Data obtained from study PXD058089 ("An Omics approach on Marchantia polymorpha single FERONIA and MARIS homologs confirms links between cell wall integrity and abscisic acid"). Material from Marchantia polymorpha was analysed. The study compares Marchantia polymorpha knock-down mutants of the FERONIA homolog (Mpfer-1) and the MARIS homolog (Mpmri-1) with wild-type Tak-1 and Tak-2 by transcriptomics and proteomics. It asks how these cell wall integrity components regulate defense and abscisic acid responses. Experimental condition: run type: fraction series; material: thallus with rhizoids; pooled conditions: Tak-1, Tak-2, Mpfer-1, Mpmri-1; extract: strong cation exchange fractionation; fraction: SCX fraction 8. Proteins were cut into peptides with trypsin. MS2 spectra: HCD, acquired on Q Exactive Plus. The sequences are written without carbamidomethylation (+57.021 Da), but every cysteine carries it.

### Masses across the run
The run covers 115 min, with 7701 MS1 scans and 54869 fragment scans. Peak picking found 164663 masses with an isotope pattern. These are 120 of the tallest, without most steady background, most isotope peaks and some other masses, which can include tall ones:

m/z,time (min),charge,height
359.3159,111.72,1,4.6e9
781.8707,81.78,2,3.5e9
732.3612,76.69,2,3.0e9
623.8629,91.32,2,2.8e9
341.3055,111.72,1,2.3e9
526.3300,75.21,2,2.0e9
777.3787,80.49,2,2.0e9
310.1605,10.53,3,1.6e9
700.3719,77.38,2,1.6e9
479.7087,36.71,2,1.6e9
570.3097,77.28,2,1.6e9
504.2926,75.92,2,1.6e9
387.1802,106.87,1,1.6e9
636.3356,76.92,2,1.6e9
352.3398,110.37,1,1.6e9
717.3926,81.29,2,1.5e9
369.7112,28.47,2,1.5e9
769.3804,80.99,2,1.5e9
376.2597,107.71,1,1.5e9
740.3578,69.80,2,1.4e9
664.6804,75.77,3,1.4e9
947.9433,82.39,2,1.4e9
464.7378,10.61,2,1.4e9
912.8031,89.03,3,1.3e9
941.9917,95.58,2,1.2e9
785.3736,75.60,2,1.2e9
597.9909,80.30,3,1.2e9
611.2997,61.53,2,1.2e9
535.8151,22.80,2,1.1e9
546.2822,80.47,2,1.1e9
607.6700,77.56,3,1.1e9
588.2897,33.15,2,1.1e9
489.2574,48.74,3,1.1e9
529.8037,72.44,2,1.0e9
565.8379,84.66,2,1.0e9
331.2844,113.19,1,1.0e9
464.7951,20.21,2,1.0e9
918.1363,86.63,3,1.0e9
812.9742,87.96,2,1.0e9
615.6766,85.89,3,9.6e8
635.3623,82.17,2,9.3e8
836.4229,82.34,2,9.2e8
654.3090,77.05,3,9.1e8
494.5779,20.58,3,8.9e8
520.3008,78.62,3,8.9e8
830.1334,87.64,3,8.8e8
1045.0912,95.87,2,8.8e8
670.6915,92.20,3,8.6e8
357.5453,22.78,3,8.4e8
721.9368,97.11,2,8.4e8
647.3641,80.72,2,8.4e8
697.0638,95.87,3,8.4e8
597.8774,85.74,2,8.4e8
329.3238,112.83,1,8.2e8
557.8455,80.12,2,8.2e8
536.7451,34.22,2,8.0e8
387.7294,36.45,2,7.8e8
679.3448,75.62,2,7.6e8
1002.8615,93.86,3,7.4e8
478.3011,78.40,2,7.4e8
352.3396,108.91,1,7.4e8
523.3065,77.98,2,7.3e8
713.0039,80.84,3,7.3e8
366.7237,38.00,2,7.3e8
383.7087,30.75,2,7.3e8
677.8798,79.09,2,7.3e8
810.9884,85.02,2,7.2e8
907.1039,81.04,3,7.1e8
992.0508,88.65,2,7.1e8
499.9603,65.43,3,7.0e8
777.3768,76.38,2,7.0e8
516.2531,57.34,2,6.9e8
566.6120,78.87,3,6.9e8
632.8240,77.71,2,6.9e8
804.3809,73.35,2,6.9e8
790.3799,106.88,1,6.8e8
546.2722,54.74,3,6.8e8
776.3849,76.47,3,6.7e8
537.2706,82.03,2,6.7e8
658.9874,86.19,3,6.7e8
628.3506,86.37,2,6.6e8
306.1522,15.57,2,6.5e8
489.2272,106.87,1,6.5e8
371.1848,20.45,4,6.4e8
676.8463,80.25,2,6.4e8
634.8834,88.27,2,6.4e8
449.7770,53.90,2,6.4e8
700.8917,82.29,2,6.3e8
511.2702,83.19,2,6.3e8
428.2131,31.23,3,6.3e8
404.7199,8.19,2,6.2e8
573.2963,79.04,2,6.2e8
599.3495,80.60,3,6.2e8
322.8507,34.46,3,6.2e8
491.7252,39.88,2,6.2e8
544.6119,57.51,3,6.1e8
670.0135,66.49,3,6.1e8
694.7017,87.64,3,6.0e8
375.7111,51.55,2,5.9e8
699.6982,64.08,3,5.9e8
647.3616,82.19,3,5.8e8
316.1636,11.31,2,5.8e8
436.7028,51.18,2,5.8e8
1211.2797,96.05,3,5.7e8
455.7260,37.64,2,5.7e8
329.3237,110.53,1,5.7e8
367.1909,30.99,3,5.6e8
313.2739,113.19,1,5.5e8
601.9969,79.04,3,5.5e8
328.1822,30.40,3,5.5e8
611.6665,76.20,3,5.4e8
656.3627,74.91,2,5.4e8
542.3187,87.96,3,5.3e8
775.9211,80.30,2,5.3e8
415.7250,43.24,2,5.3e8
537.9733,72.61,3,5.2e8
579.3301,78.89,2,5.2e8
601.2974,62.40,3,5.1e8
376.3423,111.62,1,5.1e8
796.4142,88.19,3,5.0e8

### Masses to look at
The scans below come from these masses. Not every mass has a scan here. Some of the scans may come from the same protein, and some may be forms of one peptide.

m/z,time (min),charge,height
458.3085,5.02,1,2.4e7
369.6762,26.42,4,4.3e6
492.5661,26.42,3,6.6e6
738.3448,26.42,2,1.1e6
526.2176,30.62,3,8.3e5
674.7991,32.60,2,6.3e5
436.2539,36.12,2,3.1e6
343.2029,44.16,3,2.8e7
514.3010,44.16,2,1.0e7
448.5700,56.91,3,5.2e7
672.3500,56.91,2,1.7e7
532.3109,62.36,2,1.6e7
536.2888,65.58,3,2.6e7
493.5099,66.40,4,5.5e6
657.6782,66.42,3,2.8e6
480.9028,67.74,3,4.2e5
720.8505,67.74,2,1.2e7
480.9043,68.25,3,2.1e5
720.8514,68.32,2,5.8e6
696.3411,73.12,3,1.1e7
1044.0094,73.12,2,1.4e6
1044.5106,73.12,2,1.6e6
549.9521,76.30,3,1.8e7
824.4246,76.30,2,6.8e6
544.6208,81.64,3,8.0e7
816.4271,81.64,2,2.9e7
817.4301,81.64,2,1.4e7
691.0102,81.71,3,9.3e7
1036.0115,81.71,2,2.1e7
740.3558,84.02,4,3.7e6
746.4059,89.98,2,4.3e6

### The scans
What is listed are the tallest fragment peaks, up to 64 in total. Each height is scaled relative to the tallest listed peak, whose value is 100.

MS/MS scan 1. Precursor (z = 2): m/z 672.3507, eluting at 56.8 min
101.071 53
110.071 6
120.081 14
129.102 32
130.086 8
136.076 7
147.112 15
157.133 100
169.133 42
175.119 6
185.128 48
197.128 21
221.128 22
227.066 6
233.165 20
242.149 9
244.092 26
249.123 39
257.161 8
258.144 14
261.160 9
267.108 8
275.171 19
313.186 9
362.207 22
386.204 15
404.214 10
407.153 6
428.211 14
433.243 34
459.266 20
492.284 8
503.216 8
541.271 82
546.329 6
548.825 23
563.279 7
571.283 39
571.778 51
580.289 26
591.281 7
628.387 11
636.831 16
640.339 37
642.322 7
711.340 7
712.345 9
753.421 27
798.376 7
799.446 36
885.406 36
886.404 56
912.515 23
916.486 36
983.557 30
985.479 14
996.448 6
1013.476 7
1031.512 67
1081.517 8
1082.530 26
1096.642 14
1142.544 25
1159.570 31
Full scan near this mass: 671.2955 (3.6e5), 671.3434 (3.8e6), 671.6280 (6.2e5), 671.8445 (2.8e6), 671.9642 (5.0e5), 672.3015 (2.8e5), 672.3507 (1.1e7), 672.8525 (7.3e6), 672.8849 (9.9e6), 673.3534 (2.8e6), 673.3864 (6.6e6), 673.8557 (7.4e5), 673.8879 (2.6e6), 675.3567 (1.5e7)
Marked peaks:
147.112	y1 +K
275.171	y2 +Q
404.214	y3 +E
541.271	y4 +H
640.339	y5 +V
753.421	y6 +L
916.486	y7 +Y
1031.512	y8 +D
1159.570	y9 +Q
580.289	y9²⁺
636.831	y10²⁺ +L
185.128	b2 +AL
313.186	b3 +Q
428.211	b4 +D
591.281	b5 +Y
129.102	y1-H2O
130.086	y1-NH3
257.161	y2-H2O
258.144	y2-NH3
386.204	y3-H2O
1142.544	y9-NH3
571.283	y9-H2O²⁺
571.778	y9-NH3²⁺
157.133	a2
563.279	a5
242.149	internal LQ
244.092	internal QD
267.108	internal HE
407.153	internal QDY
101.071	Q immonium
110.071	H immonium
136.076	Y immonium
Potential peptides:
#1 ALQDYLVHEQK (0.99)
From: Stress-response A/B barrel domain-containing protein (Mp_5g08060, A0AAF6BG40)
Likely co-fragmented peptide: IFPVSSGGSTYAR, charge 2, m/z 671.34; its peaks: y1 175.119, b2 261.160, y7 711.340, y8 798.376, y9 885.406, y11 1081.517

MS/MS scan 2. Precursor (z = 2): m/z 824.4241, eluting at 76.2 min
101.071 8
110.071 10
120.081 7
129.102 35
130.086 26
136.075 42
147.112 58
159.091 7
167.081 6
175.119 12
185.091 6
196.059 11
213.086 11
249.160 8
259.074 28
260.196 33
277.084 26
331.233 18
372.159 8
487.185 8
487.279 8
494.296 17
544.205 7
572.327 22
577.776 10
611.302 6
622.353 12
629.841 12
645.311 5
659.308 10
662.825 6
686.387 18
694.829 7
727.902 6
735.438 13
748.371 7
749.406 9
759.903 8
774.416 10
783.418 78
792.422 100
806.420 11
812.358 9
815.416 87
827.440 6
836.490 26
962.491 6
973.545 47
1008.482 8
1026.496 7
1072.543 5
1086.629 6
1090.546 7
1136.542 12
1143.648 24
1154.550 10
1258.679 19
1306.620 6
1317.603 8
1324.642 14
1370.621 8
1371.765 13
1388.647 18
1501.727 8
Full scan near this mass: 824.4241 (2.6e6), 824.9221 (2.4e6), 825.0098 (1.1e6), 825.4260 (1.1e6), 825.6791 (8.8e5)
Marked peaks:
147.112	y1 +K
260.196	y2 +I
331.233	y3 +A
494.296	y4 +Y
622.353	y5 +Q
735.438	y6 +L
836.490	y7 +T
973.545	y8 +H
487.279	y8²⁺
1086.629	y9 +L
1143.648	y10 +G
572.327	y10²⁺
1258.679	y11 +D
629.841	y11²⁺
1371.765	y12 +L
686.387	y12²⁺
759.903	y13²⁺ +M[+15.9949]
277.084	b2 +EM[+15.9949]
812.358	b7
1026.496	b9 +TL
1154.550	b10 +Q
577.776	b10²⁺
1317.603	b11 +Y
659.308	b11²⁺
1388.647	b12 +A
694.829	b12²⁺
1501.727	b13 +I
129.102	y1-H2O
130.086	y1-NH3
727.902	y13-CH4SO²⁺
213.086	b2-CH4SO
259.074	b2-H2O
372.159	b3-H2O
487.185	b4-H2O
544.205	b5-H2O
611.302	b6-CH4SO
962.491	b9-CH4SO
1008.482	b9-H2O
1090.546	b10-CH4SO
1136.542	b10-H2O
1324.642	b12-CH4SO
1370.621	b12-H2O
792.422	p-CH4SO²⁺
815.416	p-H2O²⁺
101.071	Q immonium
110.071	H immonium
136.075	Y immonium
Potential peptides:
#1 EM[+15.9949]LDGLHTLQYAIK (0.99)
From: Stress-response A/B barrel domain-containing protein (Mp_5g08060, A0AAF6BG40)

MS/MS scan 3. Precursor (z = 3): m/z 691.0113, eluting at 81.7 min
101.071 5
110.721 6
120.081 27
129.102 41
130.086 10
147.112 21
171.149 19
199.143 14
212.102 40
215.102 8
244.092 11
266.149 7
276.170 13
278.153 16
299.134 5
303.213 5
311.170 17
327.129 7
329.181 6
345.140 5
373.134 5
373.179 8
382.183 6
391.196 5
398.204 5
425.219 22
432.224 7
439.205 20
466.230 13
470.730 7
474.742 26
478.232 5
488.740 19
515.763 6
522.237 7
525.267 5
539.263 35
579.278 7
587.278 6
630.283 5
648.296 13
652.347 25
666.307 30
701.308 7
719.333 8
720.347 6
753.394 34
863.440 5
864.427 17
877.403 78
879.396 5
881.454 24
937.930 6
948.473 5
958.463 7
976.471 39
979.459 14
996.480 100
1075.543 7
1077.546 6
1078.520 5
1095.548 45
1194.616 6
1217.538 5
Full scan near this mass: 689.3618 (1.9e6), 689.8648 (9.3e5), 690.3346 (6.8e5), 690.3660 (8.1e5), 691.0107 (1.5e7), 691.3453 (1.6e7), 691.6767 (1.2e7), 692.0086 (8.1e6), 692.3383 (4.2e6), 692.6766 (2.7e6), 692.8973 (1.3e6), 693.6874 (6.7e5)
Marked peaks:
147.112	y1 +K
278.153	y2 +M
425.219	y3 +F
539.263	y4 +N
652.347	y5 +L
753.394	y6 +T
881.454	y7 +Q
996.480	y8 +D
1095.548	y9 +V
1194.616	y10 +V
276.170	b2 +FK
391.196	b3 +D
478.232	b4 +S
579.278	b5 +T
666.307	b6 +S
382.183	b7²⁺ +P
877.403	b8 +N
439.205	b8²⁺
976.471	b9 +V
488.740	b9²⁺
1075.543	b10 +V
129.102	y1-H2O
130.086	y1-NH3
522.237	y4-NH3
863.440	y7-H2O
864.427	y7-NH3
432.224	y7-H2O²⁺
979.459	y8-NH3
1077.546	y9-H2O
1078.520	y9-NH3
648.296	b6-H2O
373.179	b7-H2O²⁺
958.463	b9-H2O
587.278	b11-NH3²⁺
948.473	a9
171.149	internal VV-CO
199.143	internal VV
212.102	internal PN
215.102	internal VD
244.092	internal DQ
299.134	internal SPN
311.170	internal PNV
327.129	internal DQT-H2O
329.181	internal TLN
345.140	internal DQT
398.204	internal SPNV
525.267	internal PNVVD
101.071	Q immonium
120.081	F immonium
Potential peptides:
#1 FKDSTSPNVVDQTLNFMK (0.99)
From: Stress-response A/B barrel domain-containing protein (Mp_5g08060, A0AAF6BG40)

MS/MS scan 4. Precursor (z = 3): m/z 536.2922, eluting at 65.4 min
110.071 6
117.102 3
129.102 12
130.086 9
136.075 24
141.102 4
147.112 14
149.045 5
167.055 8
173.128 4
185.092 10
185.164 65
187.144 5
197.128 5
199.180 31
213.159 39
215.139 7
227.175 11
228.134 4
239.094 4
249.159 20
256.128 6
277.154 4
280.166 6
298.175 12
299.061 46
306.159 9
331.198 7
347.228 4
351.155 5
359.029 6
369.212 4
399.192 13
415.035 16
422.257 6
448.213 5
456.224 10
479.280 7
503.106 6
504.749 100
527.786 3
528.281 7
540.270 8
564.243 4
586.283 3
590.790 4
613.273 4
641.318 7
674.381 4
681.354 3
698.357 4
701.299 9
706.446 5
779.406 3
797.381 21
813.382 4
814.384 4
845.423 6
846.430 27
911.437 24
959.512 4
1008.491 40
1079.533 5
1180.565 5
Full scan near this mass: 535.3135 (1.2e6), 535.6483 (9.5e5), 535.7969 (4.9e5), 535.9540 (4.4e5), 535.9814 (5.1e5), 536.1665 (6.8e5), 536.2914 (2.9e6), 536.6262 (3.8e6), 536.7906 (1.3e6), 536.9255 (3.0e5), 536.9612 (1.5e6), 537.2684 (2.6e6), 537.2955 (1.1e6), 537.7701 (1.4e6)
Marked peaks:
306.159	y2 +MR
564.243	y4 +EE
701.299	y5 +H
351.155	y5²⁺
814.384	y6 +I
911.437	y7 +P
456.224	y7²⁺
1008.491	y8 +P
504.749	y8²⁺
1079.533	y9 +A
540.270	y9²⁺
1180.565	y10 +T
590.790	y10²⁺
641.318	y11²⁺ +T
213.159	b2 +VI
185.164	a2
187.144	internal LT-CO
197.128	internal LT-H2O
199.180	internal IL-CO
215.139	internal LT
227.175	internal IL
110.071	H immonium
Potential peptides:
#1 VILTTAPPIHEEMR (0.99)
From: SGNH hydrolase-type esterase domain-containing protein (AXG93_3415s1000, A0A176WEA7)

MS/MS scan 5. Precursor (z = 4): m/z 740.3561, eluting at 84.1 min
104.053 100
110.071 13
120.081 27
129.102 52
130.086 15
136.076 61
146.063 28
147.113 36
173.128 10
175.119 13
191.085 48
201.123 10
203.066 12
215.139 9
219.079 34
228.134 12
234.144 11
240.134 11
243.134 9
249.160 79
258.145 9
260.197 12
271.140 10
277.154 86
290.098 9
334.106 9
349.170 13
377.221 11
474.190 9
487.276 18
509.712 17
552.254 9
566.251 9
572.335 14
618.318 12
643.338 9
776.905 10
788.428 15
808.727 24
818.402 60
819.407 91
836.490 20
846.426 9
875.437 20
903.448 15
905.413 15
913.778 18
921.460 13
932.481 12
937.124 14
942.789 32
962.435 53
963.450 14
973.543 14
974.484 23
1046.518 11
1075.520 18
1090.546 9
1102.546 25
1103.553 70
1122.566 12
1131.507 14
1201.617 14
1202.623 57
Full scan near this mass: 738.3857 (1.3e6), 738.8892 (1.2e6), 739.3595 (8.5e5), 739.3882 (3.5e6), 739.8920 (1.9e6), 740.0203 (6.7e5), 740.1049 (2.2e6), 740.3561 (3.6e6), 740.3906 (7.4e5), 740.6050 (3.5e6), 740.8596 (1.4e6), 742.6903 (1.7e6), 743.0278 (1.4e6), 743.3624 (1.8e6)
Marked peaks:
147.113	y1 +K
260.197	y2 +I
836.490	y7
973.543	y8 +H
487.276	y8²⁺
572.335	y10²⁺ +GL
1090.546	y18²⁺
808.727	y20³⁺ +DE
846.426	y21³⁺ +L
875.437	y22³⁺ +S
913.778	y23³⁺ +D
942.789	y24³⁺ +S
219.079	b2 +MS
334.106	b3 +D
129.102	y1-H2O
130.086	y1-NH3
191.085	a2
290.098	internal SDS
104.053	M immonium
110.071	H immonium
120.081	F immonium
136.076	Y immonium
Potential peptides:
#1 MSDSLDEFQEKEM[+15.9949]LDGLHTLQYAIK via the M+1 peak (0.90)
From: Stress-response A/B barrel domain-containing protein (Mp_5g08060, A0AAF6BG40)

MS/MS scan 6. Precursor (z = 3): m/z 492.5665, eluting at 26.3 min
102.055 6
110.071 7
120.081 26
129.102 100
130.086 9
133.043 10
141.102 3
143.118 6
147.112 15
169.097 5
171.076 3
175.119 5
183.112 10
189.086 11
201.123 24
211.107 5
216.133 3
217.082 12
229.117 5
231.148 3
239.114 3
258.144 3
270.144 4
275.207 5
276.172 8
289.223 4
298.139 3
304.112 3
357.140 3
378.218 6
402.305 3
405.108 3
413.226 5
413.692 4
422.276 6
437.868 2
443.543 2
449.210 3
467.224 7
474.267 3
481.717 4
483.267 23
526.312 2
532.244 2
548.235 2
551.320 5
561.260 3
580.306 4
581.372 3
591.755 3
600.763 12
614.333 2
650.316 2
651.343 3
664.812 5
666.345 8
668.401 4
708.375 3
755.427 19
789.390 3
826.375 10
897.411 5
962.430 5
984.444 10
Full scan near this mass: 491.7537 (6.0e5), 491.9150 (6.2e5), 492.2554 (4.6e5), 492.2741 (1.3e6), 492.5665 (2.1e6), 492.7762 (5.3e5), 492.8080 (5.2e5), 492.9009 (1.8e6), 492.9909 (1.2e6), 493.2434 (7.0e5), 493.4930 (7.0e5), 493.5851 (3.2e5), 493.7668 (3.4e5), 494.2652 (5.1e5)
Marked peaks:
147.112	y1 +K
275.207	y2 +K
422.276	y3 +F
551.320	y4 +E
666.345	y5 +D
826.375	y6 +C
413.692	y6²⁺
897.411	y7 +A
449.210	y7²⁺
984.444	y8 +S
600.763	y10²⁺ +SE
664.812	y11²⁺ +K
443.543	y11³⁺
276.172	b2 +FK
650.316	b6
129.102	y1-H2O
130.086	y1-NH3
591.755	y10-H2O²⁺
304.112	internal SES
405.108	internal CDE
102.055	E immonium
120.081	F immonium
133.043	C(cam) immonium
Potential peptides:
#1 FKSESACDEFKK (0.99)
From: Stress-response A/B barrel domain-containing protein (Mp_5g08060, A0AAF6BG40)

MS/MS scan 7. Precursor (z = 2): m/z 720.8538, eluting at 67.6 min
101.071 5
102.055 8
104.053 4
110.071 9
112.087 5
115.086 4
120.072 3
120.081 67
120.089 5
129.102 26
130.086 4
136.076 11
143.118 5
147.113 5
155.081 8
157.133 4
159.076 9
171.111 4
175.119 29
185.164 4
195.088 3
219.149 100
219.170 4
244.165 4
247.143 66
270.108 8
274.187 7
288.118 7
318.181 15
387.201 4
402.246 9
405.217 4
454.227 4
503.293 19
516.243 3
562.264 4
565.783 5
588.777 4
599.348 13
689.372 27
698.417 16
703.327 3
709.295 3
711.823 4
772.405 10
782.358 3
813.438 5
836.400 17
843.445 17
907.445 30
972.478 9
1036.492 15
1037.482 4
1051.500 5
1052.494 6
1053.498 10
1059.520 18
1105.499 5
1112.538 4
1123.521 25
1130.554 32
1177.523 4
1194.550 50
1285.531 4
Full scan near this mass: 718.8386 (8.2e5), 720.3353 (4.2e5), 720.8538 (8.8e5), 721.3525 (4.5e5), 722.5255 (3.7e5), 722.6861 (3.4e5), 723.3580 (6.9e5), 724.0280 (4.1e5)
Marked peaks:
175.119	y1 +R
274.187	y2 +V
402.246	y3 +Q
503.293	y4 +T
689.372	y5 +W
836.400	y6 +M[+15.9949]
907.445	y7 +A
454.227	y7²⁺
1036.492	y8 +E
1123.521	y9 +S
562.264	y9²⁺
1194.550	y10 +A
247.143	b2 +FV
318.181	b3 +A
405.217	b4 +S
772.405	y6-CH4SO
843.445	y7-CH4SO
1059.520	y9-CH4SO
1105.499	y9-H2O
1130.554	y10-CH4SO
1177.523	y10-NH3
588.777	y10-H2O²⁺
387.201	b4-H2O
516.243	b5-H2O
219.149	a2
143.118	internal VA-CO
159.076	internal AS
171.111	internal VA
270.108	internal ASE-H2O
288.118	internal ASE
101.071	Q immonium
102.055	E immonium
104.053	M immonium
112.087	R-NH3 immonium
120.081	F immonium
Potential peptides:
#1 FVASEAM[+15.9949]WTQVR (0.99)
From: Stress-response A/B barrel domain-containing protein (Mp_5g08060, A0AAF6BG40)

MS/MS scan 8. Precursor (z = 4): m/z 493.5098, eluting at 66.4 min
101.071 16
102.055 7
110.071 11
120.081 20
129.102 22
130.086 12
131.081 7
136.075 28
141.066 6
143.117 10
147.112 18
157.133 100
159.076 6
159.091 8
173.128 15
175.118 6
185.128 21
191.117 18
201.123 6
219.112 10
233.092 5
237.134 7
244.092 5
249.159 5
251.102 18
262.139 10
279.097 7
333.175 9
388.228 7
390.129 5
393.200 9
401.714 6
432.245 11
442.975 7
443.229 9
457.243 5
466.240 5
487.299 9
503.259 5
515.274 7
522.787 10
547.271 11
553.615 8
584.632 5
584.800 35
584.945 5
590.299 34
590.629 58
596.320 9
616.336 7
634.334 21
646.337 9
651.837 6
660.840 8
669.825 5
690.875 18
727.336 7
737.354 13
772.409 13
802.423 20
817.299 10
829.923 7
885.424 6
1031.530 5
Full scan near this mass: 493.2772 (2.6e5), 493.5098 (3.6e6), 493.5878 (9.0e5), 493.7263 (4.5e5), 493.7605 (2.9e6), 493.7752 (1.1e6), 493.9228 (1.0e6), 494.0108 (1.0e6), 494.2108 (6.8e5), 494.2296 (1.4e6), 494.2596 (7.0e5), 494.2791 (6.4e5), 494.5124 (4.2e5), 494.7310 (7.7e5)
Relative to scan 1, the neutral mass is about 627.32 Da heavier. Shared peaks include that scan's b2 and y1. Shifted by that mass: that scan's y3 to 1031.530 (y9 here).
Marked peaks:
147.112	y1 +K
262.139	y2 +D
333.175	y3 +A
432.245	y4 +V
547.271	y5 +D
646.337	y6 +V
1031.530	y9 +EQK
584.800	y10²⁺ +H
634.334	y11²⁺ +V
690.875	y12²⁺ +L
772.409	y13²⁺ +Y
515.274	y13³⁺
829.923	y14²⁺ +D
553.615	y14³⁺
185.128	b2 +AL
129.102	y1-H2O
130.086	y1-NH3
157.133	a2
237.134	internal VH
244.092	internal QD
251.102	internal DY-CO
279.097	internal DY
101.071	Q immonium
102.055	E immonium
110.071	H immonium
136.075	Y immonium
Potential peptides:
#1 ALQDYLVHEQKVDVADK (0.99)
From: Stress-response A/B barrel domain-containing protein (Mp_5g08060, A0AAF6BG40)

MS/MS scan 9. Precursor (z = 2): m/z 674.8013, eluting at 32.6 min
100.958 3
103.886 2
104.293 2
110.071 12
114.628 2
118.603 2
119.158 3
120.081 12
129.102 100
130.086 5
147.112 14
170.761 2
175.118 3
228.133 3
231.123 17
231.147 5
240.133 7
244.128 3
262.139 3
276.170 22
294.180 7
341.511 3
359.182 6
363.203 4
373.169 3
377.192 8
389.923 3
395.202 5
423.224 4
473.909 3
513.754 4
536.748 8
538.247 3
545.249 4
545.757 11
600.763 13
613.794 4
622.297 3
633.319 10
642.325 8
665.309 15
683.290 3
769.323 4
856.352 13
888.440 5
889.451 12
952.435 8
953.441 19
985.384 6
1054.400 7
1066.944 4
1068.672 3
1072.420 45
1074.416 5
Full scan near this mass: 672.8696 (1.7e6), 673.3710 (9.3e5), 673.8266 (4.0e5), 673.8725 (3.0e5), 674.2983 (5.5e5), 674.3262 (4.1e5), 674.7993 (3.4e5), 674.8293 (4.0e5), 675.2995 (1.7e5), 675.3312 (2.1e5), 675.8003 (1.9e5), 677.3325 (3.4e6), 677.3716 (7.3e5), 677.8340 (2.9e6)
Marked peaks:
147.112	y1 +K
294.180	y2 +F
423.224	y3 +E
538.247	y4 +D
769.323	y6 +AC
856.352	y7 +S
985.384	y8 +E
1072.420	y9 +S
600.763	y10²⁺ +K
276.170	b2 +FK
363.203	b3 +S
1054.400	b9
129.102	y1-H2O
130.086	y1-NH3
120.081	F immonium
Potential peptides:
#1 FKSESACDEFK via the M+1 peak (0.99)
From: Stress-response A/B barrel domain-containing protein (Mp_5g08060, A0AAF6BG40)

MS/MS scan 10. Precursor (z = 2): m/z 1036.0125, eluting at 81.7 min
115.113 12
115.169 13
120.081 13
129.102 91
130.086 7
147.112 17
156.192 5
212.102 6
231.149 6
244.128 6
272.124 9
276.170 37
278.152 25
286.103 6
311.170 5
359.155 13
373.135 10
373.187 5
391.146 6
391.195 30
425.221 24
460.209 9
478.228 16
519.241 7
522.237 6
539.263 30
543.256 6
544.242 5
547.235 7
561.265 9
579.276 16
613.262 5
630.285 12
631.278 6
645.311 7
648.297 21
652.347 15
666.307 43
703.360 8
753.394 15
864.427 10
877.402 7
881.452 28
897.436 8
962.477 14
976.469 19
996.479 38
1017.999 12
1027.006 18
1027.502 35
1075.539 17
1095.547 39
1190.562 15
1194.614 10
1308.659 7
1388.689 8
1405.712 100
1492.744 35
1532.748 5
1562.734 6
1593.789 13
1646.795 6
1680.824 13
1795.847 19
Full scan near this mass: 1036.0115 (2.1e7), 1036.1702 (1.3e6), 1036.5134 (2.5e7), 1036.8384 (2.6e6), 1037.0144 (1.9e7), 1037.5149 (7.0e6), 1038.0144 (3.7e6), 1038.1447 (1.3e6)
The same neutral mass as scan 3, in a different charge state and at about the same time. Recurring here: that scan's y3, y4, y5, y6, y7, y8, y9 and y10.
Marked peaks:
147.112	y1 +K
278.152	y2 +M
425.221	y3 +F
539.263	y4 +N
652.347	y5 +L
753.394	y6 +T
881.452	y7 +Q
996.479	y8 +D
1095.547	y9 +V
1194.614	y10 +V
1308.659	y11 +N
1405.712	y12 +P
703.360	y12²⁺
1492.744	y13 +S
1593.789	y14 +T
1680.824	y15 +S
1795.847	y16 +D
962.477	y17²⁺ +K
276.170	b2 +FK
391.195	b3 +D
478.228	b4 +S
579.276	b5 +T
666.307	b6 +S
877.402	b8 +PN
976.469	b9 +V
1075.539	b10 +V
1190.562	b11 +D
1532.748	b14 +QTL
1646.795	b15 +N
897.436	b16²⁺ +F
129.102	y1-H2O
130.086	y1-NH3
522.237	y4-NH3
864.427	y7-NH3
1388.689	y12-NH3
373.187	b3-H2O
561.265	b5-H2O
648.297	b6-H2O
1027.006	p-H2O²⁺
1027.502	p-NH3²⁺
212.102	internal PN
244.128	internal KD
311.170	internal PNV
391.146	internal DSTS
120.081	F immonium
Potential peptides:
#1 FKDSTSPNVVDQTLNFMK (0.99)
From: Stress-response A/B barrel domain-containing protein (Mp_5g08060, A0AAF6BG40)

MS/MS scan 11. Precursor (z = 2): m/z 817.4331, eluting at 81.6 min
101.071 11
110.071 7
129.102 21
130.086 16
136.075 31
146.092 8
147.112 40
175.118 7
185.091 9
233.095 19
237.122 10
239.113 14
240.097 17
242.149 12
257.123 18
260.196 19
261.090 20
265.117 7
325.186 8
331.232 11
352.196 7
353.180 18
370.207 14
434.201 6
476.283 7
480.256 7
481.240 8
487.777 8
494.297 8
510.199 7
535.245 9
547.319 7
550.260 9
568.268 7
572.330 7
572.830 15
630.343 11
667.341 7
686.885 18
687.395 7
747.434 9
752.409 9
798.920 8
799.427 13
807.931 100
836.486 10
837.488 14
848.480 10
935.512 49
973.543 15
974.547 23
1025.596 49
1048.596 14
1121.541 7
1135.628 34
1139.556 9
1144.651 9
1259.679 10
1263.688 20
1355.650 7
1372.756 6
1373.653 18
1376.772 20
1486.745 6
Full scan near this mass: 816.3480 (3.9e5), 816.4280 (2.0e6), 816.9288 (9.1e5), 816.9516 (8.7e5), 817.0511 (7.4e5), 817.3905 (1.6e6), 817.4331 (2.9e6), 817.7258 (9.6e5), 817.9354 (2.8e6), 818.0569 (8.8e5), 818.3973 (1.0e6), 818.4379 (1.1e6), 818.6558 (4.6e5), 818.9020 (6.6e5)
Marked peaks:
147.112	y1 +K
260.196	y2 +I
331.232	y3 +A
494.297	y4 +Y
836.486	y7 +TLQ
973.543	y8 +H
572.330	y10²⁺ +GL
261.090	b2 +EM
129.102	y1-H2O
130.086	y1-NH3
476.283	y4-H2O
233.095	a2
352.196	internal LHT
480.256	internal HTLQ
101.071	Q immonium
110.071	H immonium
136.075	Y immonium
572.830	y10²⁺ 13C
837.488	y7 13C
974.547	y8 13C
Potential peptides:
#1 EMLDGLHTLQYAIK via the M+2 peak (0.98)
From: Stress-response A/B barrel domain-containing protein (Mp_5g08060, A0AAF6BG40)

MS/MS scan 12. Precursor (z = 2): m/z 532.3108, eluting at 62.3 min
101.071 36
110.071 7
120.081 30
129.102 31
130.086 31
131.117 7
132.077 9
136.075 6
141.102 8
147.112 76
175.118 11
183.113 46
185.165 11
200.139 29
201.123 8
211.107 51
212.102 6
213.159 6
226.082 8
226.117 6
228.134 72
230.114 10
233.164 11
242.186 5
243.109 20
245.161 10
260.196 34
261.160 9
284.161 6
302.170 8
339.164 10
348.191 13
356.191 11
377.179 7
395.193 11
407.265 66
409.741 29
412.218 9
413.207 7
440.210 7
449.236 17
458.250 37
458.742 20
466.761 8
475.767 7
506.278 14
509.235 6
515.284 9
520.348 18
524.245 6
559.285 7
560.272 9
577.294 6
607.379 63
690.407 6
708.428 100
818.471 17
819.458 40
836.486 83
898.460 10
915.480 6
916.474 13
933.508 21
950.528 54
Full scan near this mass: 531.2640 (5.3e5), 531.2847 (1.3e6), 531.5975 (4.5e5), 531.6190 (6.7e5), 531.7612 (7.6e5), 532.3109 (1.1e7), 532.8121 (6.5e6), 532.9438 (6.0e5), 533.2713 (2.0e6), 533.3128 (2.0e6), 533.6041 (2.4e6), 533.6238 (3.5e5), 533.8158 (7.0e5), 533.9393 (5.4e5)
Marked peaks:
147.112	y1 +K
260.196	y2 +I
407.265	y3 +F
520.348	y4 +I
607.379	y5 +S
708.428	y6 +T
836.486	y7 +Q
950.528	y8 +N
475.767	y8²⁺
228.134	b2 +LN
356.191	b3 +Q
129.102	y1-H2O
130.086	y1-NH3
242.186	y2-H2O
818.471	y7-H2O
819.458	y7-NH3
409.741	y7-H2O²⁺
933.508	y8-NH3
466.761	y8-H2O²⁺
211.107	b2-NH3
339.164	b3-NH3
440.210	b4-NH3
200.139	a2
183.113	internal SI-H2O
201.123	internal SI
212.102	internal QT-H2O
230.114	internal QT
233.164	internal IF-CO
243.109	internal NQ
261.160	internal IF
284.161	internal TSI-H2O
302.170	internal TSI
348.191	internal SIF
449.236	internal TSIF
101.071	Q immonium
120.081	F immonium
Potential peptides:
#1 LNQTSIFIK (0.99)
From: Cytochrome c oxidase subunit 2 (COX2, P26857)

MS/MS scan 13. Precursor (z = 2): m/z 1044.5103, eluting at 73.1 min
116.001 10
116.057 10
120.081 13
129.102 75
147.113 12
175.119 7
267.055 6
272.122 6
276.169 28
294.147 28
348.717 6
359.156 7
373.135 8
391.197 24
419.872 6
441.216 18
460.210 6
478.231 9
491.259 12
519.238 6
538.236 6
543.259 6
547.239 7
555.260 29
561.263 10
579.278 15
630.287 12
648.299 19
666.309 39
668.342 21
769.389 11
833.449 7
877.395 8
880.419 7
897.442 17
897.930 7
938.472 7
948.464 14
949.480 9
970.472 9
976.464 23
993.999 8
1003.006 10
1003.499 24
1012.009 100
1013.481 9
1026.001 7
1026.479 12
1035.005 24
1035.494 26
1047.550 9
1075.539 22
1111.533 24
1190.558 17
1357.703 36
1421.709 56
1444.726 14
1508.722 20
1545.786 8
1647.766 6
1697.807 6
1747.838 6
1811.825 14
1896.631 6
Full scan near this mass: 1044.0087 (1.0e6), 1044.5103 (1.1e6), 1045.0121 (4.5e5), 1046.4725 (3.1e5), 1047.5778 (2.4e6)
Marked peaks:
147.113	y1 +K
294.147	y2 +M[+15.9949]
441.216	y3 +F
555.260	y4 +N
668.342	y5 +L
769.389	y6 +T
897.442	y7 +Q
1111.533	y9 +VD
1421.709	y12 +PNV
1508.722	y13 +S
1811.825	y16 +DST
970.472	y17²⁺ +K
276.169	b2 +FK
391.197	b3 +D
478.231	b4 +S
579.278	b5 +T
666.309	b6 +S
877.395	b8 +PN
976.464	b9 +V
1075.539	b10 +V
1190.558	b11 +D
129.102	y1-H2O
491.259	y4-CH4SO
538.236	y4-NH3
833.449	y7-CH4SO
880.419	y7-NH3
1357.703	y12-CH4SO
1545.786	y14-CH4SO
1747.838	y16-CH4SO
897.930	y16-NH3²⁺
938.472	y17-CH4SO²⁺
561.263	b5-H2O
648.299	b6-H2O
1047.550	a10
1012.009	p-CH4SO²⁺
1035.005	p-H2O²⁺
1035.494	p-NH3²⁺
120.081	F immonium
Potential peptides:
#1 FKDSTSPNVVDQTLNFM[+15.9949]K via the M+1 peak (0.99)
From: Stress-response A/B barrel domain-containing protein (Mp_5g08060, A0AAF6BG40)

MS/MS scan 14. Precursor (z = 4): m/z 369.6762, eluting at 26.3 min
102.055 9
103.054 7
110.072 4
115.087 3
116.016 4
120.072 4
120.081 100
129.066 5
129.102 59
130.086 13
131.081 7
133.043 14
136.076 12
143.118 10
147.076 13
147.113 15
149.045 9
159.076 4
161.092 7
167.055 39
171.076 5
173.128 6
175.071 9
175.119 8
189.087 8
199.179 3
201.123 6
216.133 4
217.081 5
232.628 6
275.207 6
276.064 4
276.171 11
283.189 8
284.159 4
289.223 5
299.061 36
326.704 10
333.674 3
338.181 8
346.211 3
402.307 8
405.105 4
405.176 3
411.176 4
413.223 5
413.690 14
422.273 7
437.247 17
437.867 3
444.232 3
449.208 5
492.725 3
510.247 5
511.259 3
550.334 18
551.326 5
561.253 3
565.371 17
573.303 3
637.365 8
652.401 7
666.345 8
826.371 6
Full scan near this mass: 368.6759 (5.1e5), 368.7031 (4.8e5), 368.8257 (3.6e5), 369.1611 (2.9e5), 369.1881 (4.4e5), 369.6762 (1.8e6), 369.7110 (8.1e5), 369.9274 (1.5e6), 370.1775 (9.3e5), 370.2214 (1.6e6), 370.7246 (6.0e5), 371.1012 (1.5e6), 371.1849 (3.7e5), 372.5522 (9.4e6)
The same neutral mass as scan 6, at another charge and at about the same time. The peaks in common include scan 6's y1, y2, y3, y4, y5, y6, y6²⁺ and y7²⁺.
Marked peaks:
147.113	y1 +K
275.207	y2 +K
422.273	y3 +F
551.326	y4 +E
666.345	y5 +D
333.674	y5²⁺
826.371	y6 +C
413.690	y6²⁺
449.208	y7²⁺ +A
492.725	y8²⁺ +S
276.171	b2 +FK
129.102	y1-H2O
130.086	y1-NH3
405.176	y6-NH3²⁺
405.105	internal CDE
102.055	E immonium
120.081	F immonium
133.043	C(cam) immonium
Potential peptides:
#1 FKSESACDEFKK (0.99)
From: Stress-response A/B barrel domain-containing protein (Mp_5g08060, A0AAF6BG40)

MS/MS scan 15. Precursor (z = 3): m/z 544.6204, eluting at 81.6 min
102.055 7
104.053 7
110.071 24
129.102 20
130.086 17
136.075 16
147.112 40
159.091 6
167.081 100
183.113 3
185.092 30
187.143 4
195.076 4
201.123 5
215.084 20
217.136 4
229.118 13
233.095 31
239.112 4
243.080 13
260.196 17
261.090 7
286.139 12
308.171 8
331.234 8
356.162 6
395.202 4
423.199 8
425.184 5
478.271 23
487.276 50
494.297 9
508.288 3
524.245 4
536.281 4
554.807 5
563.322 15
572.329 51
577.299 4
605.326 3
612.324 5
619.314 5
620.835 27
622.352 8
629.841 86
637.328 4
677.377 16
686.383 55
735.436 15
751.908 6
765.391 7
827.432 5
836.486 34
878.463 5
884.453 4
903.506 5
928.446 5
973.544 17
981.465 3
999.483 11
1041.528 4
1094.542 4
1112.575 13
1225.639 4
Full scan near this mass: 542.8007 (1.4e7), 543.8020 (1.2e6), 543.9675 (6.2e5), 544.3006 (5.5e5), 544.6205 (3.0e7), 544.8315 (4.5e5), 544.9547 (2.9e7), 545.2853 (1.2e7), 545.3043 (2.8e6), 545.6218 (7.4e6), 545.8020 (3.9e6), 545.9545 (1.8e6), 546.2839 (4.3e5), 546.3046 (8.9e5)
Against scan 2, the neutral mass is about 15.99 Da lighter. Recurring here: scan 2's y5, y6, y7, y8, y8²⁺, y10²⁺, y11²⁺ and y12²⁺. Moved by the same mass, divided by the ion's charge: that scan's b2 to 261.090, y13²⁺ to 751.908.
Marked peaks:
147.112	y1 +K
260.196	y2 +I
331.234	y3 +A
494.297	y4 +Y
622.352	y5 +Q
735.436	y6 +L
836.486	y7 +T
973.544	y8 +H
487.276	y8²⁺
572.329	y10²⁺ +GL
629.841	y11²⁺ +D
686.383	y12²⁺ +L
751.908	y13²⁺ +M
261.090	b2 +EM
129.102	y1-H2O
130.086	y1-NH3
605.326	y5-NH3
478.271	y8-H2O²⁺
563.322	y10-H2O²⁺
620.835	y11-H2O²⁺
677.377	y12-H2O²⁺
243.080	b2-H2O
356.162	b3-H2O
102.055	a1
233.095	a2
201.123	internal LD-CO
229.118	internal LD
239.112	internal HT
286.139	internal LDG
308.171	internal GLH
423.199	internal DGLH
104.053	M immonium
110.071	H immonium
136.075	Y immonium
Potential peptides:
#1 EMLDGLHTLQYAIK (0.99)
From: Stress-response A/B barrel domain-containing protein (Mp_5g08060, A0AAF6BG40)

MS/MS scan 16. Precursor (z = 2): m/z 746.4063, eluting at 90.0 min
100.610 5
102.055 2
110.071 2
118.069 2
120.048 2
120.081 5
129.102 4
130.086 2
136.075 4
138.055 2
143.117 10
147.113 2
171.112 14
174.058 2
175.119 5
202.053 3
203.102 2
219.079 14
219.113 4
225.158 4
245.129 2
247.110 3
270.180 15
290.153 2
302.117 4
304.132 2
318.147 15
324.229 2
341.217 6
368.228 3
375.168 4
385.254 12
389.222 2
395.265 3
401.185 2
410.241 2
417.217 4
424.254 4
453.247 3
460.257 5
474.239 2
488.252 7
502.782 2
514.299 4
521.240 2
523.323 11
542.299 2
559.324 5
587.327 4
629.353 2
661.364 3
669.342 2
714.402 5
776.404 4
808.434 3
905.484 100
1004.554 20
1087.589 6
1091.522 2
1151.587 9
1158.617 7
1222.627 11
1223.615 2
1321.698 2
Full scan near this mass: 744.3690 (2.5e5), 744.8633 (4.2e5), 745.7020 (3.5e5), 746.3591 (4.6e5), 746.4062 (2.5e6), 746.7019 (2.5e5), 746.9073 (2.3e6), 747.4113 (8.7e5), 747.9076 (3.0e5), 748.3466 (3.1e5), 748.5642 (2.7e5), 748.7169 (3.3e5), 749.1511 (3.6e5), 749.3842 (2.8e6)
Marked peaks: no assignments
Potential peptides: no confident match

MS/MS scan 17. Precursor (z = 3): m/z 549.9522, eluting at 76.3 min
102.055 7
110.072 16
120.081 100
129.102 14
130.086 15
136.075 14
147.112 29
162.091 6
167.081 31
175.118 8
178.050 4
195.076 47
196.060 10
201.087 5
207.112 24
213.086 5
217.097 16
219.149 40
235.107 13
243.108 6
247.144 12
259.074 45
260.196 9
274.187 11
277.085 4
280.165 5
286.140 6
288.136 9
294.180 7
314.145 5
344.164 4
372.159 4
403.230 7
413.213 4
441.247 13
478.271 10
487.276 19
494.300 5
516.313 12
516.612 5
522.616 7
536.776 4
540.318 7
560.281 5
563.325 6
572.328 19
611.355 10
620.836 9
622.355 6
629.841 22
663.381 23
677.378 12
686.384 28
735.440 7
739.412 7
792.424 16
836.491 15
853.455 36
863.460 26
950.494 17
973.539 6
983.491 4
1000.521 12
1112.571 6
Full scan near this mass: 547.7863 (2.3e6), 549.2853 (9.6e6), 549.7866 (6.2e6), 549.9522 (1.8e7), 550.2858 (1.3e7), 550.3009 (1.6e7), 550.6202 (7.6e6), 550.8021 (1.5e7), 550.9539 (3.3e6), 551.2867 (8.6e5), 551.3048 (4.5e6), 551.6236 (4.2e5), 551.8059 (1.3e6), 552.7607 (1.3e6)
The same neutral mass as scan 2, at another charge and at about the same time. Shared peaks include scan 2's y5, y6, y7, y8, y8²⁺, y10²⁺, y11²⁺ and y12²⁺.
Marked peaks:
147.112	y1 +K
260.196	y2 +I
494.300	y4 +YA
622.355	y5 +Q
735.440	y6 +L
836.491	y7 +T
973.539	y8 +H
487.276	y8²⁺
572.328	y10²⁺ +GL
629.841	y11²⁺ +D
686.384	y12²⁺ +L
277.085	b2 +EM[+15.9949]
129.102	y1-H2O
130.086	y1-NH3
478.271	y8-H2O²⁺
563.325	y10-H2O²⁺
620.836	y11-H2O²⁺
677.378	y12-H2O²⁺
213.086	b2-CH4SO
259.074	b2-H2O
372.159	b3-H2O
102.055	a1
286.140	internal LDG
110.072	H immonium
136.075	Y immonium
Potential peptides:
#1 EM[+15.9949]LDGLHTLQYAIK (0.99)
From: Stress-response A/B barrel domain-containing protein (Mp_5g08060, A0AAF6BG40)
Likely co-fragmented peptide: FSAEFIEVR, charge 2, m/z 549.28; its peaks: y1 175.118, b2 235.107, y2 274.187, y3 403.230, y4 516.313, y5 663.381, y6 792.424, y7 863.460, y8 950.494

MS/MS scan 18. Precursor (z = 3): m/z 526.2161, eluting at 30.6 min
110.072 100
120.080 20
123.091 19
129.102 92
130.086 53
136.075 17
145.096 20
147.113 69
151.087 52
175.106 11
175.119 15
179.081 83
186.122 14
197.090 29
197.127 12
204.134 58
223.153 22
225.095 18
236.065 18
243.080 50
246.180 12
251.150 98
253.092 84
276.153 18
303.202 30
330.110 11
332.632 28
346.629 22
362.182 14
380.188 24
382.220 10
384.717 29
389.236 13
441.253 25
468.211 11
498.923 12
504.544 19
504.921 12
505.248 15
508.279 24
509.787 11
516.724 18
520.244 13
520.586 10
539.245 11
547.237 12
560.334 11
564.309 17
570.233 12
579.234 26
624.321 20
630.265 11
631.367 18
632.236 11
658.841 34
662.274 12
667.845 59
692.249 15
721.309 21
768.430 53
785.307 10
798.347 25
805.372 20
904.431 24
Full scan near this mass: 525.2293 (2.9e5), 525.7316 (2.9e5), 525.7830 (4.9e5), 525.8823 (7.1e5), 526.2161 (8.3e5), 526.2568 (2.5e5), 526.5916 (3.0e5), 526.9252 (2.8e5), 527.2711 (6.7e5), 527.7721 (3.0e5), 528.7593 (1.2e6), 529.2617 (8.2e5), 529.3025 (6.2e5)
Marked peaks: no assignments
Potential peptides: unknown

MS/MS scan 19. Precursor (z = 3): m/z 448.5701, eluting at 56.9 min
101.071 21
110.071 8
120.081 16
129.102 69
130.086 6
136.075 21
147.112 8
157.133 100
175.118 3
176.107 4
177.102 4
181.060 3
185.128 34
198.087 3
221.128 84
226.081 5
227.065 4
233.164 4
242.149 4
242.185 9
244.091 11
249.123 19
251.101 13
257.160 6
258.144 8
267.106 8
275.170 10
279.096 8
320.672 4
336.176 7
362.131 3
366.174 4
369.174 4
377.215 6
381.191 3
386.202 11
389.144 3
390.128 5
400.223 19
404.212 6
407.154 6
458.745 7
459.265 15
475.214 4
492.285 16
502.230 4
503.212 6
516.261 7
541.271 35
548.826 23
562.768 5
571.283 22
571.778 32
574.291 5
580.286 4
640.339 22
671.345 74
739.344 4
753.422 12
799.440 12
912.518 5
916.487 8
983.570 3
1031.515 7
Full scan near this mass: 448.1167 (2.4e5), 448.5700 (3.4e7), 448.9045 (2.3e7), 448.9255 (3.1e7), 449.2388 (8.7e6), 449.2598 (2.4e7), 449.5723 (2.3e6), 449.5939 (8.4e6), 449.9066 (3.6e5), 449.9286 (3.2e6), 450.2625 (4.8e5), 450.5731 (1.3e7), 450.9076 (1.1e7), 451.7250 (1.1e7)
Same neutral mass as scan 1, in a different charge state and at about the same time. Shared peaks include scan 1's y2, y3, y4, y5, y6, y7, y8 and y9²⁺.
Marked peaks:
147.112	y1 +K
275.170	y2 +Q
404.212	y3 +E
541.271	y4 +H
640.339	y5 +V
320.672	y5²⁺
753.422	y6 +L
377.215	y6²⁺
916.487	y7 +Y
458.745	y7²⁺
1031.515	y8 +D
516.261	y8²⁺
580.286	y9²⁺ +Q
185.128	b2 +AL
129.102	y1-H2O
130.086	y1-NH3
257.160	y2-H2O
258.144	y2-NH3
386.202	y3-H2O
571.283	y9-H2O²⁺
571.778	y9-NH3²⁺
157.133	a2
242.149	internal LQ
244.091	internal QD
251.101	internal DY-CO
267.106	internal HE
279.096	internal DY
366.174	internal VHE
407.154	internal QDY
101.071	Q immonium
110.071	H immonium
136.075	Y immonium
Potential peptides:
#1 ALQDYLVHEQK (0.99)
From: Stress-response A/B barrel domain-containing protein (Mp_5g08060, A0AAF6BG40)

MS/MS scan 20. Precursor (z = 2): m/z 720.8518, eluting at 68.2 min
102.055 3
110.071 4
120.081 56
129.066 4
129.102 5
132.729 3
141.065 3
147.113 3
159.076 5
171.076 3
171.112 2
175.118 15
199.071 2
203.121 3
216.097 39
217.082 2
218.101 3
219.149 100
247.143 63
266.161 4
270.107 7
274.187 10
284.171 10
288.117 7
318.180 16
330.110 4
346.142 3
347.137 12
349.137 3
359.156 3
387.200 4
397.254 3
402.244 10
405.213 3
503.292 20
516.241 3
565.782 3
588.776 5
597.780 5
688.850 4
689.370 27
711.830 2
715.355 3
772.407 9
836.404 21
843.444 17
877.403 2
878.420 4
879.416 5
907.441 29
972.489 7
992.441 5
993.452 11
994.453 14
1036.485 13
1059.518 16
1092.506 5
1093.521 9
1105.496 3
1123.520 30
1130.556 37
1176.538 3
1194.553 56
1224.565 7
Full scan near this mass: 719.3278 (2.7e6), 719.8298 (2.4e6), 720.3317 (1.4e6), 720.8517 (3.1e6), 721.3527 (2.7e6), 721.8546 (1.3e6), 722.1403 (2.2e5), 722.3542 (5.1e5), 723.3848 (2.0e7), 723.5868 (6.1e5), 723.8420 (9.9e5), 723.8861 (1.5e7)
Same precursor as scan 7. The peaks in common include that scan's y3, y4, y5, y6, y7, y8, y9 and y10.
Marked peaks:
175.118	y1 +R
274.187	y2 +V
402.244	y3 +Q
503.292	y4 +T
689.370	y5 +W
836.404	y6 +M[+15.9949]
907.441	y7 +A
1036.485	y8 +E
1123.520	y9 +S
1194.553	y10 +A
597.780	y10²⁺
247.143	b2 +FV
318.180	b3 +A
405.213	b4 +S
772.407	y6-CH4SO
843.444	y7-CH4SO
972.489	y8-CH4SO
1059.518	y9-CH4SO
1105.496	y9-H2O
1130.556	y10-CH4SO
1176.538	y10-H2O
565.782	y10-CH4SO²⁺
588.776	y10-H2O²⁺
387.200	b4-H2O
516.241	b5-H2O
219.149	a2
688.850	p-CH4SO²⁺
141.065	internal AS-H2O
159.076	internal AS
171.112	internal VA
199.071	internal SE-H2O
217.082	internal SE
270.107	internal ASE-H2O
288.117	internal ASE
359.156	internal ASEA
102.055	E immonium
120.081	F immonium
Potential peptides:
#1 FVASEAM[+15.9949]WTQVR (0.99)
From: Stress-response A/B barrel domain-containing protein (Mp_5g08060, A0AAF6BG40)

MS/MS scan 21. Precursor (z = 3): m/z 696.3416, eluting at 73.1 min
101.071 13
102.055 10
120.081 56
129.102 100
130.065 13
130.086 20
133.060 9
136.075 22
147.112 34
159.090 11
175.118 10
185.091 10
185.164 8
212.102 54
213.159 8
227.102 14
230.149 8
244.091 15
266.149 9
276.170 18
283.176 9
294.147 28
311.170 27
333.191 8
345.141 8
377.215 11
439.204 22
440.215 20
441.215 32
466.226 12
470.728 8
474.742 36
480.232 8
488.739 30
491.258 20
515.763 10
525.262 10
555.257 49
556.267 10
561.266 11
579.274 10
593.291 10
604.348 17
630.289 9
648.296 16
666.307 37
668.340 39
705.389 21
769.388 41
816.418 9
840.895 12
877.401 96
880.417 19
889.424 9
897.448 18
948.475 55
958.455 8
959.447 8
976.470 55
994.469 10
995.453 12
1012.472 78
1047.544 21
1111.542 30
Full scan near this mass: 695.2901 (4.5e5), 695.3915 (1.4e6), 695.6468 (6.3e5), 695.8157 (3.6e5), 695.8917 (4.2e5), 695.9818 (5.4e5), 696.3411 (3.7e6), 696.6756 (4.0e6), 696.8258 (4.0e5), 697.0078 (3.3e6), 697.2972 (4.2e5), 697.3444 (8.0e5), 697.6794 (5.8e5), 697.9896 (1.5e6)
Compared with scan 3, the neutral mass is about 15.99 Da heavier. The peaks in common include scan 3's b2, b5, b6, b8, b8²⁺, b9, b9²⁺ and y1. Shifted by that mass: scan 3's y2 to 294.147, y3 to 441.215, y4 to 555.257, y5 to 668.340, y6 to 769.388.
Marked peaks:
147.112	y1 +K
294.147	y2 +M[+15.9949]
441.215	y3 +F
555.257	y4 +N
668.340	y5 +L
769.388	y6 +T
897.448	y7 +Q
1012.472	y8 +D
1111.542	y9 +V
276.170	b2 +FK
579.274	b5 +DST
666.307	b6 +S
877.401	b8 +PN
439.204	b8²⁺
976.470	b9 +V
488.739	b9²⁺
129.102	y1-H2O
130.086	y1-NH3
230.149	y2-CH4SO
377.215	y3-CH4SO
491.258	y4-CH4SO
705.389	y6-CH4SO
880.417	y7-NH3
994.469	y8-H2O
995.453	y8-NH3
1047.544	y9-CH4SO
561.266	b5-H2O
648.296	b6-H2O
958.455	b9-H2O
959.447	b9-NH3
948.475	a9
185.091	internal SP
212.102	internal PN
244.091	internal DQ
311.170	internal PNV
345.141	internal DQT
525.262	internal PNVVD
101.071	Q immonium
120.081	F immonium
Potential peptides:
#1 FKDSTSPNVVDQTLNFM[+15.9949]K (0.99)
From: Stress-response A/B barrel domain-containing protein (Mp_5g08060, A0AAF6BG40)

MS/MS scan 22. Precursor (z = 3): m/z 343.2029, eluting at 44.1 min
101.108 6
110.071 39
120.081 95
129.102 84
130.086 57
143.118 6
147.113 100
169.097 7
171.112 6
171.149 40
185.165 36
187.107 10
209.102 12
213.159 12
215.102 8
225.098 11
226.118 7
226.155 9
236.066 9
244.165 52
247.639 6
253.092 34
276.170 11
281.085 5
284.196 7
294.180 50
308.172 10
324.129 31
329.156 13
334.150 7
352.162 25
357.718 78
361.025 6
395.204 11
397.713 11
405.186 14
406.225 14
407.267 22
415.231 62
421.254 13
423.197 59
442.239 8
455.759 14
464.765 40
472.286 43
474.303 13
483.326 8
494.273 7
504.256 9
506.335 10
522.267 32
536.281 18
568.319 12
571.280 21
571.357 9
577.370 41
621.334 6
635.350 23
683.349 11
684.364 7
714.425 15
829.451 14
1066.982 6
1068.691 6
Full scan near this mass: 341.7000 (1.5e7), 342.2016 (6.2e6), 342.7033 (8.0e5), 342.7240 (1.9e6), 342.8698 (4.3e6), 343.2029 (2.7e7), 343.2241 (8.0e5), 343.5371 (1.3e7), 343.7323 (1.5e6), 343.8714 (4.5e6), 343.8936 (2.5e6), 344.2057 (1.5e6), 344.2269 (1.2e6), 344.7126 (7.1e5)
Marked peaks:
147.113	y1 +K
294.180	y2 +F
407.267	y3 +L
506.335	y4 +V
577.370	y5 +A
714.425	y6 +H
357.718	y6²⁺
829.451	y7 +D
415.231	y7²⁺
464.765	y8²⁺ +V
226.118	b4²⁺
522.267	b5 +A
621.334	b6 +V
129.102	y1-H2O
130.086	y1-NH3
276.170	y2-H2O
406.225	y7-H2O²⁺
455.759	y8-H2O²⁺
504.256	b5-H2O
171.149	a2
494.273	a5
143.118	internal AV-CO
171.112	internal AV
185.165	internal VL-CO
187.107	internal VD-CO
209.102	internal HA
213.159	internal VL
215.102	internal VD
225.098	internal DH-CO
253.092	internal DH
284.196	internal AVL
308.172	internal HAV
324.129	internal DHA
352.162	internal VDH
421.254	internal HAVL
423.197	internal VDHA
101.108	K immonium
110.071	H immonium
120.081	F immonium
Potential peptides:
#1 VVDHAVLFK (0.99)
From: Stress-response A/B barrel domain-containing protein (Mp_5g08060, A0AAF6BG40)

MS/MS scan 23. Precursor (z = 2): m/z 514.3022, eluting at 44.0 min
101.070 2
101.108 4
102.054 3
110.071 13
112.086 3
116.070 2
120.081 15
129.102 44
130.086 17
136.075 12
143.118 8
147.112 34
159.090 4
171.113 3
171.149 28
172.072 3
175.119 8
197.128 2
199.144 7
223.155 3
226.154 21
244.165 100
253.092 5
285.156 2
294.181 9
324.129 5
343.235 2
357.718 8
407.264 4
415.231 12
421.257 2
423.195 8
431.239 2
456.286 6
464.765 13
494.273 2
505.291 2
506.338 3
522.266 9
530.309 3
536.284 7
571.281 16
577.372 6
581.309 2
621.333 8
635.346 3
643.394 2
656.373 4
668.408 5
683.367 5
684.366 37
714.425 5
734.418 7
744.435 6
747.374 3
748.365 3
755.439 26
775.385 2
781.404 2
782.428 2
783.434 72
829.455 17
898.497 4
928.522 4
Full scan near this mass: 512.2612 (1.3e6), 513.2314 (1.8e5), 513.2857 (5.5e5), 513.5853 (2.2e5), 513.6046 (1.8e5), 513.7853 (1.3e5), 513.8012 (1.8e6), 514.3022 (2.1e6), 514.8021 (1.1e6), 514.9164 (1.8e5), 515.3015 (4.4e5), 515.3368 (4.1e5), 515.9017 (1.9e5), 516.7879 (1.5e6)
Same neutral mass as scan 22, in a different charge state and at about the same time. The peaks in common include scan 22's y2, y3, y5, y6, y6²⁺, y7, y7²⁺ and y8²⁺.
Marked peaks:
147.112	y1 +K
294.181	y2 +F
407.264	y3 +L
577.372	y5 +AV
714.425	y6 +H
357.718	y6²⁺
829.455	y7 +D
415.231	y7²⁺
928.522	y8 +V
464.765	y8²⁺
199.144	b2 +VV
522.266	b5 +DHA
621.333	b6 +V
734.418	b7 +L
129.102	y1-H2O
130.086	y1-NH3
171.149	a2
494.273	a5
505.291	p-H2O²⁺
324.129	internal DHA
421.257	internal HAVL
423.195	internal VDHA
101.108	K immonium
110.071	H immonium
120.081	F immonium
Potential peptides:
#1 VVDHAVLFK (0.99)
From: Stress-response A/B barrel domain-containing protein (Mp_5g08060, A0AAF6BG40)

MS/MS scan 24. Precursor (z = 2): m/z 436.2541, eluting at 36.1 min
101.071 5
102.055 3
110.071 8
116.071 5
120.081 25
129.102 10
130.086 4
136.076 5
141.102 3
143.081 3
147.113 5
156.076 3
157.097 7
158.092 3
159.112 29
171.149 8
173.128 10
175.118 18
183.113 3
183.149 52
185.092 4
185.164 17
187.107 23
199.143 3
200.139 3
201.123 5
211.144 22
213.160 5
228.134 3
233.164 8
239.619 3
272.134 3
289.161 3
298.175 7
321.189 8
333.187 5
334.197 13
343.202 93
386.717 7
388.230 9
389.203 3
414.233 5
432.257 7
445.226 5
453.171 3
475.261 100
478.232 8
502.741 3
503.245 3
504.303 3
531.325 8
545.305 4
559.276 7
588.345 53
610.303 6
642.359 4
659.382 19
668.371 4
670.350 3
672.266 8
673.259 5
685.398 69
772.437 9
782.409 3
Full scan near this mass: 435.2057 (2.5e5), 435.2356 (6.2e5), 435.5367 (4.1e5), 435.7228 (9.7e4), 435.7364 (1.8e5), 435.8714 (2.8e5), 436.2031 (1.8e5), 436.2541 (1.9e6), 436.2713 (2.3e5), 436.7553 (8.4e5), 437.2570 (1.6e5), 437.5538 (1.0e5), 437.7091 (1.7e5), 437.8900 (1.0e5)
Marked peaks:
175.118	y1 +R
289.161	y2 +N
388.230	y3 +V
475.261	y4 +S
588.345	y5 +L
685.398	y6 +P
343.202	y6²⁺
772.437	y7 +S
386.717	y7²⁺
187.107	b2 +VS
158.092	y1-NH3
272.134	y2-NH3
668.371	y6-NH3
334.197	y6-H2O²⁺
159.112	a2
157.097	internal SP-CO
173.128	internal LS-CO
183.113	internal LS-H2O
183.149	internal PL-CO
185.092	internal SP
201.123	internal LS
211.144	internal PL
298.175	internal SPL
414.233	internal LSVN
Potential peptides:
#1 VSPLSVNR (0.99)
From: Uncharacterized protein (Mp_5g09410, A0AAF6BGK8)

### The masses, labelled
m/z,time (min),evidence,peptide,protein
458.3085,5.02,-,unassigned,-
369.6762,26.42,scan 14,FKSESACDEFKK,Stress-response A/B barrel domain-containing protein (A0AAF6BG40)
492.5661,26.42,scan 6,FKSESACDEFKK,Stress-response A/B barrel domain-containing protein (A0AAF6BG40)
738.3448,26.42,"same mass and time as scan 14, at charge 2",FKSESACDEFKK,Stress-response A/B barrel domain-containing protein (A0AAF6BG40)
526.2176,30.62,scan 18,unassigned,-
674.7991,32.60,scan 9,FKSESACDEFK via the M+1 peak,Stress-response A/B barrel domain-containing protein (A0AAF6BG40)
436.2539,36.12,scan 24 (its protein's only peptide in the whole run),VSPLSVNR,Uncharacterized protein (A0AAF6BGK8) (rests on one peptide)
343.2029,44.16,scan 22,VVDHAVLFK,Stress-response A/B barrel domain-containing protein (A0AAF6BG40)
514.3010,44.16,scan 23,VVDHAVLFK,Stress-response A/B barrel domain-containing protein (A0AAF6BG40)
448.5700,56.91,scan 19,ALQDYLVHEQK,Stress-response A/B barrel domain-containing protein (A0AAF6BG40)
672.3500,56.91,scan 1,ALQDYLVHEQK,Stress-response A/B barrel domain-containing protein (A0AAF6BG40)
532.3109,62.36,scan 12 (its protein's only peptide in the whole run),LNQTSIFIK,COX2 (rests on one peptide)
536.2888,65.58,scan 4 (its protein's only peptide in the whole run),VILTTAPPIHEEMR,SGNH hydrolase-type esterase domain-containing protein (A0A176WEA7) (rests on one peptide)
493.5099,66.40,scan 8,ALQDYLVHEQKVDVADK,Stress-response A/B barrel domain-containing protein (A0AAF6BG40)
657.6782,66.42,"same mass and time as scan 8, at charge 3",ALQDYLVHEQKVDVADK,Stress-response A/B barrel domain-containing protein (A0AAF6BG40)
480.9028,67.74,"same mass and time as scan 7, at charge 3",FVASEAM[+15.9949]WTQVR,Stress-response A/B barrel domain-containing protein (A0AAF6BG40)
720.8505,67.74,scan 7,FVASEAM[+15.9949]WTQVR,Stress-response A/B barrel domain-containing protein (A0AAF6BG40)
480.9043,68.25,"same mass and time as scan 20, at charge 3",FVASEAM[+15.9949]WTQVR,Stress-response A/B barrel domain-containing protein (A0AAF6BG40)
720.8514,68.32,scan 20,FVASEAM[+15.9949]WTQVR,Stress-response A/B barrel domain-containing protein (A0AAF6BG40)
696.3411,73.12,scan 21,FKDSTSPNVVDQTLNFM[+15.9949]K,Stress-response A/B barrel domain-containing protein (A0AAF6BG40)
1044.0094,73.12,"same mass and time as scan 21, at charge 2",FKDSTSPNVVDQTLNFM[+15.9949]K,Stress-response A/B barrel domain-containing protein (A0AAF6BG40)
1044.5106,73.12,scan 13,FKDSTSPNVVDQTLNFM[+15.9949]K via the M+1 peak,Stress-response A/B barrel domain-containing protein (A0AAF6BG40)
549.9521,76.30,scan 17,EM[+15.9949]LDGLHTLQYAIK,Stress-response A/B barrel domain-containing protein (A0AAF6BG40)
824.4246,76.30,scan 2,EM[+15.9949]LDGLHTLQYAIK,Stress-response A/B barrel domain-containing protein (A0AAF6BG40)
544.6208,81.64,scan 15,EMLDGLHTLQYAIK,Stress-response A/B barrel domain-containing protein (A0AAF6BG40)
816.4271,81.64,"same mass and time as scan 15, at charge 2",EMLDGLHTLQYAIK,Stress-response A/B barrel domain-containing protein (A0AAF6BG40)
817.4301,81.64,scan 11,EMLDGLHTLQYAIK via the M+2 peak,Stress-response A/B barrel domain-containing protein (A0AAF6BG40)
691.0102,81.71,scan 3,FKDSTSPNVVDQTLNFMK,Stress-response A/B barrel domain-containing protein (A0AAF6BG40)
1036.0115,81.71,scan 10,FKDSTSPNVVDQTLNFMK,Stress-response A/B barrel domain-containing protein (A0AAF6BG40)
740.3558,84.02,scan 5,MSDSLDEFQEKEM[+15.9949]LDGLHTLQYAIK via the M+1 peak,Stress-response A/B barrel domain-containing protein (A0AAF6BG40)
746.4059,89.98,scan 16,unassigned,-

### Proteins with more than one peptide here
- Scans 1, 2, 3, 5, 6, 7, 8, 9, 10, 11, 13, 14, 15, 17, 19, 20, 21, 22 and 23: 9 peptides of Stress-response A/B barrel domain-containing protein (Mp_5g08060, A0AAF6BG40). These scans cover residues 22-55, 86-102, 149-166 and 201-224 of its 245 residues.